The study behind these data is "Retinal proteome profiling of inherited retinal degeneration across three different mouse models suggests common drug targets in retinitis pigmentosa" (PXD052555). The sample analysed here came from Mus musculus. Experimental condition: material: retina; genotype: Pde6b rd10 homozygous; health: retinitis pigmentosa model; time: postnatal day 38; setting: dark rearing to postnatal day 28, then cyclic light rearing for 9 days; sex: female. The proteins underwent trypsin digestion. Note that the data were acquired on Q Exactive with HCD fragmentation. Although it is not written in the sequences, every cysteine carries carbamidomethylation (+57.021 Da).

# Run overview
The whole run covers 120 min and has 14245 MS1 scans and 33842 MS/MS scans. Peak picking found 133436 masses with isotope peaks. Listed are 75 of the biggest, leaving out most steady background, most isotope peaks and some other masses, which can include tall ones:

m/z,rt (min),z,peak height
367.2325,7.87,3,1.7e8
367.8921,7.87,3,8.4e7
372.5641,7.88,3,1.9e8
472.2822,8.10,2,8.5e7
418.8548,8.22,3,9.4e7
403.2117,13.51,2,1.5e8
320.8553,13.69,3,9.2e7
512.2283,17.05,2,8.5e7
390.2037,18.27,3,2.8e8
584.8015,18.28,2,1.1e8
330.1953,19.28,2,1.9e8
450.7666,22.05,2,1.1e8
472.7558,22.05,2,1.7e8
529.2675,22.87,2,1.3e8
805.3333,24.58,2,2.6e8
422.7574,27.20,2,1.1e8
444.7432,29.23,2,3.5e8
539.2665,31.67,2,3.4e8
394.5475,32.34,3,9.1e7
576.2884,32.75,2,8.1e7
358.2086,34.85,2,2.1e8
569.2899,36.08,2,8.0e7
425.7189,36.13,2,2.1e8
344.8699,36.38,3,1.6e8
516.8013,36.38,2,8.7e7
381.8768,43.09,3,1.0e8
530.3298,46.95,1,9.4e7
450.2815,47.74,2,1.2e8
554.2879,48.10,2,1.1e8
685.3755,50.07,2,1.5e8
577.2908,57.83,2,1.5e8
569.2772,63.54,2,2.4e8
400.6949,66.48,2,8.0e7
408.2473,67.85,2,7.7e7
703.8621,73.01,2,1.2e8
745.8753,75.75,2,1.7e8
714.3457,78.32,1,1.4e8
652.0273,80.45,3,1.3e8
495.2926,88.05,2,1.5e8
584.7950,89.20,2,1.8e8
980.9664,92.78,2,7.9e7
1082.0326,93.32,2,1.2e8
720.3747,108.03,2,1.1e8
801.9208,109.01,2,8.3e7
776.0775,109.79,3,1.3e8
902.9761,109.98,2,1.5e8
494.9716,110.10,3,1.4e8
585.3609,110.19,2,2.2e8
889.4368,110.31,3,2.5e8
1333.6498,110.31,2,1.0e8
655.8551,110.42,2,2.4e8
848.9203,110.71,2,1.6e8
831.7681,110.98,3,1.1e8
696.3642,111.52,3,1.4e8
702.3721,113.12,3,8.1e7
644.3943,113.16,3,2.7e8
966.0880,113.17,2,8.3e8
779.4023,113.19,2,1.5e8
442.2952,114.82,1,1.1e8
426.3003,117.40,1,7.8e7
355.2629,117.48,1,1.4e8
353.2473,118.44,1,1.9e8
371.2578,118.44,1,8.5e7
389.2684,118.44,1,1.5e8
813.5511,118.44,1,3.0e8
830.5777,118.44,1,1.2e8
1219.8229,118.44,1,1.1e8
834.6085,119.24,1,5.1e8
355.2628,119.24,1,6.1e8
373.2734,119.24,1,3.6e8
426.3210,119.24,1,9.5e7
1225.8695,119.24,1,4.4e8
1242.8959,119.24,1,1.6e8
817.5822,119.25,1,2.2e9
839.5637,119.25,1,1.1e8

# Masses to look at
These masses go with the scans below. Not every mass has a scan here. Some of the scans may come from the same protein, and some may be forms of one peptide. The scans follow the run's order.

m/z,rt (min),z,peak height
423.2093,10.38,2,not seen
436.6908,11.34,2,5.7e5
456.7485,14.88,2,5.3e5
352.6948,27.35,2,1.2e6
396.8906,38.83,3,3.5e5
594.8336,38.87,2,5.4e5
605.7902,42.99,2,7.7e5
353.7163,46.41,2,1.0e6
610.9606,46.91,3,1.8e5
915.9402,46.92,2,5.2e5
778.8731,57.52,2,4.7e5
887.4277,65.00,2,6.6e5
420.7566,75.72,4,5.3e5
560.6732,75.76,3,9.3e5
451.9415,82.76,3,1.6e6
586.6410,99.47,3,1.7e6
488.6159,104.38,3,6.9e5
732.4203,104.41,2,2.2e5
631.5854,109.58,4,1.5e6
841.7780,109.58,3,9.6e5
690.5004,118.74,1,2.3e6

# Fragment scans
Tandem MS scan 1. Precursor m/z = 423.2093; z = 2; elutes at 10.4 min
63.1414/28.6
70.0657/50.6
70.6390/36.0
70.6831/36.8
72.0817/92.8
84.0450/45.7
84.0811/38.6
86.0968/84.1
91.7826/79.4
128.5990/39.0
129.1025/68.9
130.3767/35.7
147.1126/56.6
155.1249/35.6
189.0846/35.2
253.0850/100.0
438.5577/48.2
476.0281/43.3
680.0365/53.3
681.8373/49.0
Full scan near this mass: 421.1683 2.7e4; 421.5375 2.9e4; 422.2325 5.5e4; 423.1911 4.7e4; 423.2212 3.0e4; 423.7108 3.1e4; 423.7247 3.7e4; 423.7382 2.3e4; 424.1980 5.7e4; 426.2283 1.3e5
Hits:
1) KSSGHDSK (0.60)
From: B-cell linker protein (Blnk, Q9QUN3), if the peptide is right
Ion assignments: 84.0811 immonium K-NH3, 129.1025 y1-H2O, 147.1126 y1

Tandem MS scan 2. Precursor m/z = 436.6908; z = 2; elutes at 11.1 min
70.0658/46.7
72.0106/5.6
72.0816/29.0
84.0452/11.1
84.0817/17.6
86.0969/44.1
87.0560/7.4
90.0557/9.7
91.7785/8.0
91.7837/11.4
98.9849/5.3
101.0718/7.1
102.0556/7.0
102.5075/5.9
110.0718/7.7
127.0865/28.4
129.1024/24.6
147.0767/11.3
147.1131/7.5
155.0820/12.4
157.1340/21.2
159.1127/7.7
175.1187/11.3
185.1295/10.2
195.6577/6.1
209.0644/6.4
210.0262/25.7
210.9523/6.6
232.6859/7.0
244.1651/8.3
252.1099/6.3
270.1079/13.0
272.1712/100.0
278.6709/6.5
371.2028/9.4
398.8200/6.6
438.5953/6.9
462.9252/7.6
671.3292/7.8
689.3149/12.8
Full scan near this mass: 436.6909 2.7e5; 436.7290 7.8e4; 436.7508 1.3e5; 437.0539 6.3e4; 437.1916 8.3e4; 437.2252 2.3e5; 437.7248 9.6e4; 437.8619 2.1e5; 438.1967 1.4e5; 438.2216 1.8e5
Hits:
1) GPDTDDPR (0.90)
From: Protein kinase C alpha type (Prkca, P20444)
Ion assignments: 70.0658 immonium P, 127.0865 a2, 155.0820 b2, 175.1187 y1, 270.1079 b3, 272.1712 y2

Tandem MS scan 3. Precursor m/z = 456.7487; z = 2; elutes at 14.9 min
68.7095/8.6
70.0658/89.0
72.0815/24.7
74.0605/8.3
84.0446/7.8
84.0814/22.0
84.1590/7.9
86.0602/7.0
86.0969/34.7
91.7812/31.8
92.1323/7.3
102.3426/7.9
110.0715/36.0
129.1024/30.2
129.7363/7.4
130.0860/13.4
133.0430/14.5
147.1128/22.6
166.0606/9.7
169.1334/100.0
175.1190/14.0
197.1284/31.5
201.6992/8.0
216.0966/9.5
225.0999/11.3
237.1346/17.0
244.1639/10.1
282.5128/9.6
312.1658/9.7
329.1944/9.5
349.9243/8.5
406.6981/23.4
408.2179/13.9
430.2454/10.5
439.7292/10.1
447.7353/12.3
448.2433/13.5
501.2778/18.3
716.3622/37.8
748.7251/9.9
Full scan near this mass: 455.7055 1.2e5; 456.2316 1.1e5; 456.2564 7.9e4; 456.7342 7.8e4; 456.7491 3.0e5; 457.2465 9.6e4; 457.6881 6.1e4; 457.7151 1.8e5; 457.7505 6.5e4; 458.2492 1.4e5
Hits:
1) PVTNATPGR (0.99)
From: Cell division cycle 5-like protein (Cdc5l, Q6A068)
Ion assignments: 70.0658 immonium P, 72.0815 immonium V, 74.0605 immonium T, 169.1334 a2, 175.1190 y1, 197.1284 b2, 216.0966 int(TN), 312.1658 y3-NH3, 329.1944 y3, 408.2179 y8²⁺, 430.2454 y4, 447.7353 p-H2O²⁺, 448.2433 p-NH3²⁺, 501.2778 y5, 716.3622 y7

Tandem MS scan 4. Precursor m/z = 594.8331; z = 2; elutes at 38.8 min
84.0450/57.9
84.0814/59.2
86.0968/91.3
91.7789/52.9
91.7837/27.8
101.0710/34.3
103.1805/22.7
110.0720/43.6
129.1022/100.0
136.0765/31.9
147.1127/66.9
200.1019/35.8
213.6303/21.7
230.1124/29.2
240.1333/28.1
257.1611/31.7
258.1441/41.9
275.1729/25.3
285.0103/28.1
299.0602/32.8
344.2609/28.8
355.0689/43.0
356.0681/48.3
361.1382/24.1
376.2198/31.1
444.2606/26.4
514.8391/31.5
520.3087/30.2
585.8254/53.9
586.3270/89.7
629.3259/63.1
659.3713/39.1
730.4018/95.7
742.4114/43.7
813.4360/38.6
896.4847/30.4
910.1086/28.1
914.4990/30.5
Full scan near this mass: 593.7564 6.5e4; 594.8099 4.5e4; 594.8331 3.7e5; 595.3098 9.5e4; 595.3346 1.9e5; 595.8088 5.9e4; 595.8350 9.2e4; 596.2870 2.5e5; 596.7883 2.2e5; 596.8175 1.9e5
Hits:
1) ERLTELATQK (0.99)
From: Odorant-binding protein 1b (Obp1b, A2AEP0)
Ion assignments: 84.0450 immonium E-H2O, 84.0814 immonium K-NH3, 86.0968 immonium L/I, 101.0710 immonium Q, 129.1022 y1-H2O, 147.1127 y1, 257.1611 y2-H2O, 258.1441 y2-NH3, 275.1729 y2, 376.2198 y3, 585.8254 p-H2O²⁺, 586.3270 p-NH3²⁺, 629.3259 b5, 742.4114 b6, 813.4360 b7, 896.4847 b8-H2O, 914.4990 b8

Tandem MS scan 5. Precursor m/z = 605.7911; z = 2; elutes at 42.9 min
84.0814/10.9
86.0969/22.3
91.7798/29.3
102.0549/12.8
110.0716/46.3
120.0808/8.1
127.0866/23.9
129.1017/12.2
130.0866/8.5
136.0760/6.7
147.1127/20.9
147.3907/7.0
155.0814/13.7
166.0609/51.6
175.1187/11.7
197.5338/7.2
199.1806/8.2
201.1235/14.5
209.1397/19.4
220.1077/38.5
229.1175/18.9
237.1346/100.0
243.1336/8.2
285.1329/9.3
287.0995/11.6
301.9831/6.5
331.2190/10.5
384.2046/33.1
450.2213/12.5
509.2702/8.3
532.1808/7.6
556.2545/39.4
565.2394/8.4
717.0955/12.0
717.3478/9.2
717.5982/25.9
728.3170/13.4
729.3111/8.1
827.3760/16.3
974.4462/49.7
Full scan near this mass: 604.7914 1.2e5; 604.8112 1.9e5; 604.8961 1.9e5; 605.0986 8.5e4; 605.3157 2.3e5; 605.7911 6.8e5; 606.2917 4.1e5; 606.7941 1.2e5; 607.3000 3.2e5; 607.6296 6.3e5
Hits:
1) VHFVYDSSEK (0.99)
From: Lysosome-associated membrane glycoprotein 5 (Lamp5, Q9D387)
Ion assignments: 84.0814 immonium K-NH3, 102.0549 immonium E, 110.0716 immonium H, 120.0808 immonium F, 129.1017 y1-H2O, 130.0866 y1-NH3, 136.0760 immonium Y, 147.1127 y1, 209.1397 a2, 237.1346 b2, 285.1329 int(HF), 384.2046 b3, 450.2213 y4, 556.2545 y9²⁺, 565.2394 y5, 728.3170 y6, 827.3760 y7, 974.4462 y8

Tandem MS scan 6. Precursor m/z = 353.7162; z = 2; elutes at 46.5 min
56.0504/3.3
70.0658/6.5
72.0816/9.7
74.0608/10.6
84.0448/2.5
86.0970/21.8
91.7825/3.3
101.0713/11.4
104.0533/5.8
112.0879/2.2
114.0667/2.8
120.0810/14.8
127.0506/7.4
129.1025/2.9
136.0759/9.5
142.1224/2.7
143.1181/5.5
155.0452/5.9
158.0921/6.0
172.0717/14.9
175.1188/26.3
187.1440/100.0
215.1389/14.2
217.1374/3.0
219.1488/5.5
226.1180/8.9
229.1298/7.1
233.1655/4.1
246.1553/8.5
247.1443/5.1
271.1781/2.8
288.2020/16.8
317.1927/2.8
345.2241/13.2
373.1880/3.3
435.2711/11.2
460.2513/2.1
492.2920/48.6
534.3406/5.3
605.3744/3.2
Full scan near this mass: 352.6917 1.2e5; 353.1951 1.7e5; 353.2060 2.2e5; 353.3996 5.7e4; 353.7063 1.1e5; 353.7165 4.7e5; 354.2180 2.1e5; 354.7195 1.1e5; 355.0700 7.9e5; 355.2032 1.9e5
Hits: no peptide assigned

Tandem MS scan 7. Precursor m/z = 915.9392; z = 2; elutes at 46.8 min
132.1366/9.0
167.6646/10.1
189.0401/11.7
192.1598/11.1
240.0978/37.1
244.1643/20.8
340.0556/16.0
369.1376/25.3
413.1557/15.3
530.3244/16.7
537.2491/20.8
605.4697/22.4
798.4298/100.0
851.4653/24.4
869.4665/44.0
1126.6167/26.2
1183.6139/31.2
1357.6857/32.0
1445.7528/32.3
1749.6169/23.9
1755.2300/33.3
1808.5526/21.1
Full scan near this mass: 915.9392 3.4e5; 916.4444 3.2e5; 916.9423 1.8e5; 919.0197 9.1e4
Hits:
1) EQESSSGGSLAPTVQEPK (0.90)
From: Protein disulfide-isomerase TMX3 (Tmx3, Q8BXZ1)
Ion assignments: 240.0978 b2-H2O, 244.1643 y2, 369.1376 b3-H2O, 798.4298 y7, 869.4665 y8, 1183.6139 y12, 1357.6857 y14

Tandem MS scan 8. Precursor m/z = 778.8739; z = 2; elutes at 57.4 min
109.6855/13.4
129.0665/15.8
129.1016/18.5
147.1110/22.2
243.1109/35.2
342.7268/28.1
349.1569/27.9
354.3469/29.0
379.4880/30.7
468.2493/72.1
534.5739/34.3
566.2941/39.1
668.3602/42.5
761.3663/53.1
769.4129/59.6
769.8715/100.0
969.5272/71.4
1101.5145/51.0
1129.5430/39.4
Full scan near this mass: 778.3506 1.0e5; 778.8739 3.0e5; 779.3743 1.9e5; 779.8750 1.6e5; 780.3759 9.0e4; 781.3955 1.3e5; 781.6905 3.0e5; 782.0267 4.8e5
Hits:
1) QNGQCSLTTVTGYK (0.99)
From: Odorant-binding protein 1b (Obp1b, A2AEP0)
Ion assignments: 129.1016 y1-H2O, 147.1110 y1, 243.1109 b2, 468.2493 y4, 668.3602 y6, 769.4129 y7, 769.8715 p-H2O²⁺, 969.5272 y9, 1129.5430 y10

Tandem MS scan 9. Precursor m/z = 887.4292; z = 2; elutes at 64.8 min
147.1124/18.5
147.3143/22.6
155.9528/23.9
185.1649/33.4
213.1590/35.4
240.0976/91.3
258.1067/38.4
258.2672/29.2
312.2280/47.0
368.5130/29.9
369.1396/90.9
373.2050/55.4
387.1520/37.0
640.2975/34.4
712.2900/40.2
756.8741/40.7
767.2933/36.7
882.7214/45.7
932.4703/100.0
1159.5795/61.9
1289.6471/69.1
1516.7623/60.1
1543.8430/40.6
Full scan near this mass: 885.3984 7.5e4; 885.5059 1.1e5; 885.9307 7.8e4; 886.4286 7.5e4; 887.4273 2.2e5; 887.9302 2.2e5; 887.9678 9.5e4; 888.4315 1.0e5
Hits:
1) EQEVENLSGLSTNPEK (0.90)
From: Lysosome-associated membrane glycoprotein 5 (Lamp5, Q9D387)
Ion assignments: 147.1124 y1, 240.0976 b2-H2O, 258.1067 b2, 369.1396 b3-H2O, 373.2050 y3, 387.1520 b3, 712.2900 b6-NH3, 932.4703 y9, 1159.5795 y11, 1516.7623 y14

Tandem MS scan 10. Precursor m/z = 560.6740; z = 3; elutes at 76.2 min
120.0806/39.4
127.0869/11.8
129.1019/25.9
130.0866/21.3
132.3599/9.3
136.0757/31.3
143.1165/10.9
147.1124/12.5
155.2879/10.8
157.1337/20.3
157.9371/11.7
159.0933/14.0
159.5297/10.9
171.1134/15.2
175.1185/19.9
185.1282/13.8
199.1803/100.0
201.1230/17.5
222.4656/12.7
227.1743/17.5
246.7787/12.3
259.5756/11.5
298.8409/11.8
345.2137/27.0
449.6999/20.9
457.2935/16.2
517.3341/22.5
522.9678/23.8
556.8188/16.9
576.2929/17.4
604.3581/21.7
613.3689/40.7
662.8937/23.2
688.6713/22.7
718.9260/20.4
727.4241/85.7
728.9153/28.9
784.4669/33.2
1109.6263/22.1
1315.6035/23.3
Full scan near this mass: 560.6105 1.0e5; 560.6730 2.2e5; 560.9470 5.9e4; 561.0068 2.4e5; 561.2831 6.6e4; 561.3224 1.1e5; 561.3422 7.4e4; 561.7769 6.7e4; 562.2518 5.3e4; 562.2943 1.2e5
Hits:
1) LLEVLSGERLPKPTK (0.99)
From: Spectrin beta chain, non-erythrocytic 1 (Sptbn1, Q62261)
Ion assignments: 129.1019 y1-H2O, 130.0866 y1-NH3, 147.1124 y1, 199.1803 a2, 227.1743 b2, 345.2137 y3, 556.8188 y10²⁺, 604.3581 b11²⁺, 613.3689 y11²⁺, 662.8937 y12²⁺, 727.4241 y13²⁺

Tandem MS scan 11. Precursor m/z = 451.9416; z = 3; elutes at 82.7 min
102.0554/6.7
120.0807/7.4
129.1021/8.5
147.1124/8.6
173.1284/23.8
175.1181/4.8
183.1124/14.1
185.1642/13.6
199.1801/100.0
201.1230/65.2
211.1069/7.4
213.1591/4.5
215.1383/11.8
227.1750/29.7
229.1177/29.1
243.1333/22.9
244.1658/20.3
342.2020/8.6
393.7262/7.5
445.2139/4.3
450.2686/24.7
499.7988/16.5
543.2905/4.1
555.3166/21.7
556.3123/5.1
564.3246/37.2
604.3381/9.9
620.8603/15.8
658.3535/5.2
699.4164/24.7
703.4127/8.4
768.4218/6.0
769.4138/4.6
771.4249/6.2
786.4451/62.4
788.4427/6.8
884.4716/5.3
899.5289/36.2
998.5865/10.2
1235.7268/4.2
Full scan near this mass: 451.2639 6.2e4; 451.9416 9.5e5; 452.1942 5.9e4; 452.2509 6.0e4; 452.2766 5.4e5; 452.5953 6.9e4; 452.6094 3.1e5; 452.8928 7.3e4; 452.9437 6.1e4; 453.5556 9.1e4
Against scan 10, the neutral mass is about 326.20 Da lighter. Recurring here: scan 10's b2 and y1. Shifted by that mass, divided by the ion's charge: scan 10's y10²⁺ to 393.7262 (y7²⁺ here), y11²⁺ to 450.2686 (y8²⁺ here), y12²⁺ to 499.7988 (y9²⁺ here), y13²⁺ to 564.3246 (y10²⁺ here).
Hits:
1) LLEVLSGERLPK (0.55)
2) LLEVISGERLPK (0.45)
I/L variants: identical fragment masses.
From: Spectrin beta chain, non-erythrocytic 1 (Sptbn1, Q62261) (or a close relative)
Ion assignments under the best match: 102.0554 immonium E, 129.1021 y1-H2O, 147.1124 y1, 173.1284 int(LS-CO), 183.1124 int(LS-H2O), 185.1642 int(VL-CO), 199.1801 a2, 201.1230 int(LS), 211.1069 int(EV-H2O), 213.1591 int(VL), 215.1383 int(LE-CO), 227.1750 b2, 229.1177 int(EV), 243.1333 int(LE), 244.1658 y2, 342.2020 int(LEV), 393.7262 y7²⁺, 450.2686 y8²⁺, 499.7988 y9²⁺, 555.3166 y10-H2O²⁺, 564.3246 y10²⁺, 620.8603 y11²⁺, 699.4164 y6, 769.4138 y7-NH3, 786.4451 y7, 899.5289 y8, 998.5865 y9

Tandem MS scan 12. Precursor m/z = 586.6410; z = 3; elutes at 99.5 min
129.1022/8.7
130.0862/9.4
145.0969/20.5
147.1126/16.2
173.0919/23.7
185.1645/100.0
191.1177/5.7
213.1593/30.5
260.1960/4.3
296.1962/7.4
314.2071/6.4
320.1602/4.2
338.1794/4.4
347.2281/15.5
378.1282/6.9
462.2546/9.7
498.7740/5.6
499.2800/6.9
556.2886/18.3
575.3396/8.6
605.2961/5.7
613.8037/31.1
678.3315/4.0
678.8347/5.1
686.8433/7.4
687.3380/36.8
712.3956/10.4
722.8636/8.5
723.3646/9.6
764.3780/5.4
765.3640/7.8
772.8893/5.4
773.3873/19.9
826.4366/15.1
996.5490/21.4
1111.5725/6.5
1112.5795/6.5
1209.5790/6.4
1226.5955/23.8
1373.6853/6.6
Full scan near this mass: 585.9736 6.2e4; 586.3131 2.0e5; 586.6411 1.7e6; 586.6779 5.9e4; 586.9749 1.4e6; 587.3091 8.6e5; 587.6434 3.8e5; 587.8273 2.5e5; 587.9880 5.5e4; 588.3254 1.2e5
Hits:
1) VITAFN[Deamidated]DGLNHLDSLK (0.99)
From: Hemoglobin subunit beta-1 (Hbb-b1, P02088) (or a close relative)
Ion assignments: 129.1022 y1-H2O, 130.0862 y1-NH3, 145.0969 int(TA-CO), 147.1126 y1, 173.0919 int(TA), 185.1645 a2, 213.1593 b2, 260.1960 y2, 296.1962 b3-H2O, 314.2071 b3, 320.1602 int(TAF), 347.2281 y3, 378.1282 int(FN[Deamidated]D), 462.2546 y4, 498.7740 y9²⁺, 499.2800 y9²⁺ iso1, 556.2886 y10²⁺, 575.3396 y5, 605.2961 y11-NH3²⁺, 613.8037 y11²⁺, 678.3315 y12-H2O²⁺, 678.8347 y12-H2O²⁺ iso1, 687.3380 y12²⁺, 712.3956 y6, 722.8636 y13²⁺, 723.3646 y13²⁺ iso1, 764.3780 y14-H2O²⁺, 773.3873 y14²⁺, 826.4366 y7, 996.5490 y9, 1111.5725 y10, 1112.5795 y10 iso1, 1209.5790 y11-NH3, 1226.5955 y11

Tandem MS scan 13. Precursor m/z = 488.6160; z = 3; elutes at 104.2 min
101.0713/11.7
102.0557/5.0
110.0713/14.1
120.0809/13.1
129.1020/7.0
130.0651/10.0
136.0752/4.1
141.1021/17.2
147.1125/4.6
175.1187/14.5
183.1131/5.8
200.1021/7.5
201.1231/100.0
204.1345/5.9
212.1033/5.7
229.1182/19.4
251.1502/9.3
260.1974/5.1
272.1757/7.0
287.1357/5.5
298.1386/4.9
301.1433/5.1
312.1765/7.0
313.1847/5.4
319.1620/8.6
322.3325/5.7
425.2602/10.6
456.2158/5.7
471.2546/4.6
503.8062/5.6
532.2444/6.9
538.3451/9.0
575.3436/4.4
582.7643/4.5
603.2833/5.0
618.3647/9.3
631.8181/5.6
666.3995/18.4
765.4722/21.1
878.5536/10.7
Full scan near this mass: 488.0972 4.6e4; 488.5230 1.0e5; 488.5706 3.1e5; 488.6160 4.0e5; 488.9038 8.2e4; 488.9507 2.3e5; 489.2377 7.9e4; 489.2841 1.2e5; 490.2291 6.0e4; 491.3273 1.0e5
Hits:
1) DLASAQLVQILHR (0.99)
From: Rap1 GTPase-GDP dissociation stimulator 1 (Rap1gds1, E9Q912)
Ion assignments: 101.0713 immonium Q, 110.0713 immonium H, 175.1187 y1, 200.1021 int(AQ), 201.1231 a2, 229.1182 b2, 251.1502 int(LH), 287.1357 int(SAQ), 312.1765 y2, 313.1847 int(AQL), 425.2602 y3, 503.8062 y8²⁺, 538.3451 y4, 618.3647 y11²⁺, 666.3995 y5, 765.4722 y6, 878.5536 y7

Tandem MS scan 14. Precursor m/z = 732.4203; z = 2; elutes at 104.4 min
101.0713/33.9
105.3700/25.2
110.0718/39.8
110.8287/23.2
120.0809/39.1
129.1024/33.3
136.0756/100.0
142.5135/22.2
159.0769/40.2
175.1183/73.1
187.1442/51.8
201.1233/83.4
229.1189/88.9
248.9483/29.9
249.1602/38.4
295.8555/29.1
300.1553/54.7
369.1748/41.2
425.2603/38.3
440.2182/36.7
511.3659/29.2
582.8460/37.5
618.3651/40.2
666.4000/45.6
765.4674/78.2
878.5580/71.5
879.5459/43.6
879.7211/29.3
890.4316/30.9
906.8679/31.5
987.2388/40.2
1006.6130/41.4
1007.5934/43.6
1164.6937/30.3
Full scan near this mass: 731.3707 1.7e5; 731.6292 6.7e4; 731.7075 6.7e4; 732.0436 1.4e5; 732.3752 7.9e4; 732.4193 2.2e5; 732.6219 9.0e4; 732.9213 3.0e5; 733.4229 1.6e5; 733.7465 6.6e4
Same neutral mass as scan 13, in a different charge state and at about the same time. The peaks in common include scan 13's b2, y1, y3, y5, y6, y7 and y11²⁺.
Hits:
1) DLASAQLVQILHR (0.99)
From: Rap1 GTPase-GDP dissociation stimulator 1 (Rap1gds1, E9Q912)
Ion assignments: 101.0713 immonium Q, 110.0718 immonium H, 159.0769 int(AS), 175.1183 y1, 201.1233 a2, 229.1189 b2, 300.1553 b3, 369.1748 b4-H2O, 425.2603 y3, 440.2182 b5-H2O, 582.8460 y10²⁺, 618.3651 y11²⁺, 666.4000 y5, 765.4674 y6, 878.5580 y7, 1006.6130 y8, 1164.6937 y10

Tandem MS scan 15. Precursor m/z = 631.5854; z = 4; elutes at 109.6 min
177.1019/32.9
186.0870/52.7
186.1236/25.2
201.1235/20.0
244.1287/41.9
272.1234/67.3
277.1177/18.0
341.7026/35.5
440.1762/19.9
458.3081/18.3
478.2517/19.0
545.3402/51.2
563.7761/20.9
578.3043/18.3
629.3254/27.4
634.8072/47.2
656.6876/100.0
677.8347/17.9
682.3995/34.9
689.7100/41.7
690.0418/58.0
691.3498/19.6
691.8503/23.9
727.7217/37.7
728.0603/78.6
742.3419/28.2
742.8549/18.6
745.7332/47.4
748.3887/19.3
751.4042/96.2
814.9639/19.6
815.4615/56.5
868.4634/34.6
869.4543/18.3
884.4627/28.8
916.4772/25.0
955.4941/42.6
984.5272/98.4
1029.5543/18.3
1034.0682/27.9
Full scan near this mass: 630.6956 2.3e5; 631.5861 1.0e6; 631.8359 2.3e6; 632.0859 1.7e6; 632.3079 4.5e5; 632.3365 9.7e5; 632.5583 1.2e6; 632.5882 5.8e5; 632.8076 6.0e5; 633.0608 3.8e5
Hits:
1) DGVANVSIEDRVISLSGEHSIIGR (0.90)
From: Superoxide dismutase [Cu-Zn] (Sod1, P08228)
Ion assignments: 186.0870 int(AN), 201.1235 int(SI), 244.1287 a3, 272.1234 b3, 341.7026 y6²⁺, 440.1762 b5-NH3, 458.3081 y4, 478.2517 y9²⁺, 545.3402 y5, 578.3043 y11²⁺, 656.6876 y18³⁺, 682.3995 y6, 689.7100 y19³⁺, 690.0418 y19³⁺ iso1, 727.7217 y20³⁺, 728.0603 y20³⁺ iso1, 751.4042 y21³⁺, 868.4634 y8, 884.4627 y16²⁺, 955.4941 y9, 984.5272 y18²⁺, 1034.0682 y19²⁺

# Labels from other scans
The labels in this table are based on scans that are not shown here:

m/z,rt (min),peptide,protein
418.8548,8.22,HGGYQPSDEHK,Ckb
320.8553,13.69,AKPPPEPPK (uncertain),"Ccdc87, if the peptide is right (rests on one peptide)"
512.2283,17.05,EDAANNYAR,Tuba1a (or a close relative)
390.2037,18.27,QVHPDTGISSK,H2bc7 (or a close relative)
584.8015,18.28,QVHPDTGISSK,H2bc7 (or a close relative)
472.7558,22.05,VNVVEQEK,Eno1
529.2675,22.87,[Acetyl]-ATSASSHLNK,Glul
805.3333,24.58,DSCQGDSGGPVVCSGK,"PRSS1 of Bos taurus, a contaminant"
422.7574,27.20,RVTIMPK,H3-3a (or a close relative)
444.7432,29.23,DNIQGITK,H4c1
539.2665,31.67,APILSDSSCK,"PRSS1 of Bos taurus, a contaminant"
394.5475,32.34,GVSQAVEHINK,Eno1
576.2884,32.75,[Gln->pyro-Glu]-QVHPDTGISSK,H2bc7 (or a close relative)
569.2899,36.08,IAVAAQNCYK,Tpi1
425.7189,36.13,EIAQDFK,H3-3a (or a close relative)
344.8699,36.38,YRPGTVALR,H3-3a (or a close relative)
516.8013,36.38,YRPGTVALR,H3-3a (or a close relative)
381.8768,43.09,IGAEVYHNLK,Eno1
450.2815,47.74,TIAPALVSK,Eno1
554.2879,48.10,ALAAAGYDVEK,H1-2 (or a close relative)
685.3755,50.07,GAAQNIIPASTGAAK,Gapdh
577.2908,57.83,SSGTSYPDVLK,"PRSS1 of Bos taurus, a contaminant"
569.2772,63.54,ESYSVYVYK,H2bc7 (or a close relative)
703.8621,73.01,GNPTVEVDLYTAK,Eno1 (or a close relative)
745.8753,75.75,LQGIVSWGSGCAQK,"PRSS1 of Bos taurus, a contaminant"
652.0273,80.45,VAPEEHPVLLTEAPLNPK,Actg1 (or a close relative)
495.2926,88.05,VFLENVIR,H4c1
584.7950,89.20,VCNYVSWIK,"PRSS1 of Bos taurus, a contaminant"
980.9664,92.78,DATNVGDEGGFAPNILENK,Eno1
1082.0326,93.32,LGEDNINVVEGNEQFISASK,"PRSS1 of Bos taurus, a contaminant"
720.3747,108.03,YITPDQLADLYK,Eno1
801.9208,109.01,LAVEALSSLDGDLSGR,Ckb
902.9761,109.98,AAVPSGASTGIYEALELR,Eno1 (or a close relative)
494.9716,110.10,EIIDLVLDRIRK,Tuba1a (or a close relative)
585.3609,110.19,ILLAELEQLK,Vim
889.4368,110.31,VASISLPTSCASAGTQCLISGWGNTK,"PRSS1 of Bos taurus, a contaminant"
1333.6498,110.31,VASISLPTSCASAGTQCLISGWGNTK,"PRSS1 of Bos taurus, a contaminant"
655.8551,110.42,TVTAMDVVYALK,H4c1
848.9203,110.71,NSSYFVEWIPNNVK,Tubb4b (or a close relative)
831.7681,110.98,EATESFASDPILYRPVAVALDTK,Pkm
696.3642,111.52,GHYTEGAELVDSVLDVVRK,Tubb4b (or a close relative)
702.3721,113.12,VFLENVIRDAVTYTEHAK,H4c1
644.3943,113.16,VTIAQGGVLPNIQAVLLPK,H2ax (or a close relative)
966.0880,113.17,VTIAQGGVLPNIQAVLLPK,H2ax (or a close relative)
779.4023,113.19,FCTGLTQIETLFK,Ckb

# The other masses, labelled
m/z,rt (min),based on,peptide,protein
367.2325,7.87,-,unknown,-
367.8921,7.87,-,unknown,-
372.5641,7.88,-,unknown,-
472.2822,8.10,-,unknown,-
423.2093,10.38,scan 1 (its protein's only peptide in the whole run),KSSGHDSK (uncertain),"Blnk, if the peptide is right (rests on one peptide)"
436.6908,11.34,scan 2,GPDTDDPR,Prkca
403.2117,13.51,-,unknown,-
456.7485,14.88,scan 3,PVTNATPGR,Cdc5l
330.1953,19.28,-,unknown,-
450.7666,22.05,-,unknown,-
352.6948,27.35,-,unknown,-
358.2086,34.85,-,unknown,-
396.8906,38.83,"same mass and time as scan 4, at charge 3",ERLTELATQK,Obp1b
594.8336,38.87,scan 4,ERLTELATQK,Obp1b
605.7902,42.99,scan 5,VHFVYDSSEK,Lamp5
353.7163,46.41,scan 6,unknown,-
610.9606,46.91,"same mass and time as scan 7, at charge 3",EQESSSGGSLAPTVQEPK,Tmx3
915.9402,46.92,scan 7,EQESSSGGSLAPTVQEPK,Tmx3
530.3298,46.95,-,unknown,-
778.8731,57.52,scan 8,QNGQCSLTTVTGYK,Obp1b
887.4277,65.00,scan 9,EQEVENLSGLSTNPEK,Lamp5
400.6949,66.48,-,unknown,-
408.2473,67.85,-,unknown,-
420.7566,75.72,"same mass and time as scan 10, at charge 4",LLEVLSGERLPKPTK,Sptbn1
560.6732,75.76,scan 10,LLEVLSGERLPKPTK,Sptbn1
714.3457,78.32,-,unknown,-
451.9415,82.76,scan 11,LLEVLSGERLPK (I or L uncertain),Sptbn1 (or a close relative)
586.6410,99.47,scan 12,VITAFN[Deamidated]DGLNHLDSLK,Hbb-b1 (or a close relative)
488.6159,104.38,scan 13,DLASAQLVQILHR,Rap1gds1
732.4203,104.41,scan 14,DLASAQLVQILHR,Rap1gds1
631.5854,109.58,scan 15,DGVANVSIEDRVISLSGEHSIIGR,Sod1
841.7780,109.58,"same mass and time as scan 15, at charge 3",DGVANVSIEDRVISLSGEHSIIGR,Sod1
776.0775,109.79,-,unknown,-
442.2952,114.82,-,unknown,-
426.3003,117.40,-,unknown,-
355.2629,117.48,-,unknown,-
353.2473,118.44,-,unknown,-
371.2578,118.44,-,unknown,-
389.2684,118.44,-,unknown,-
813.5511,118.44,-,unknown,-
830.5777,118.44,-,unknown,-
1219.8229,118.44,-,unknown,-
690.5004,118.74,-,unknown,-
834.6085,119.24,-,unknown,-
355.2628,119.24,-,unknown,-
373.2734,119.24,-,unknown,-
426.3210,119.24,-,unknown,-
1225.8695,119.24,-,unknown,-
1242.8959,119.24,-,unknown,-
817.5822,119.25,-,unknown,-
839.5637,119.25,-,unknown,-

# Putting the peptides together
- Scans 4 and 8: 2 peptides of Odorant-binding protein 1b (Obp1b, A2AEP0). These scans cover residues 72-85 and 144-153 of its 171 residues.
- Scans 5 and 9: 2 peptides of Lysosome-associated membrane glycoprotein 5 (Lamp5, Q9D387). These scans cover residues 30-45 and 141-150 of its 280 residues.
- Scans 10 and 11: 2 peptides of Spectrin beta chain, non-erythrocytic 1 (Sptbn1, Q62261). These scans cover residues 91-105 of its 2363 residues. 1 of the peptides could also come from a close relative.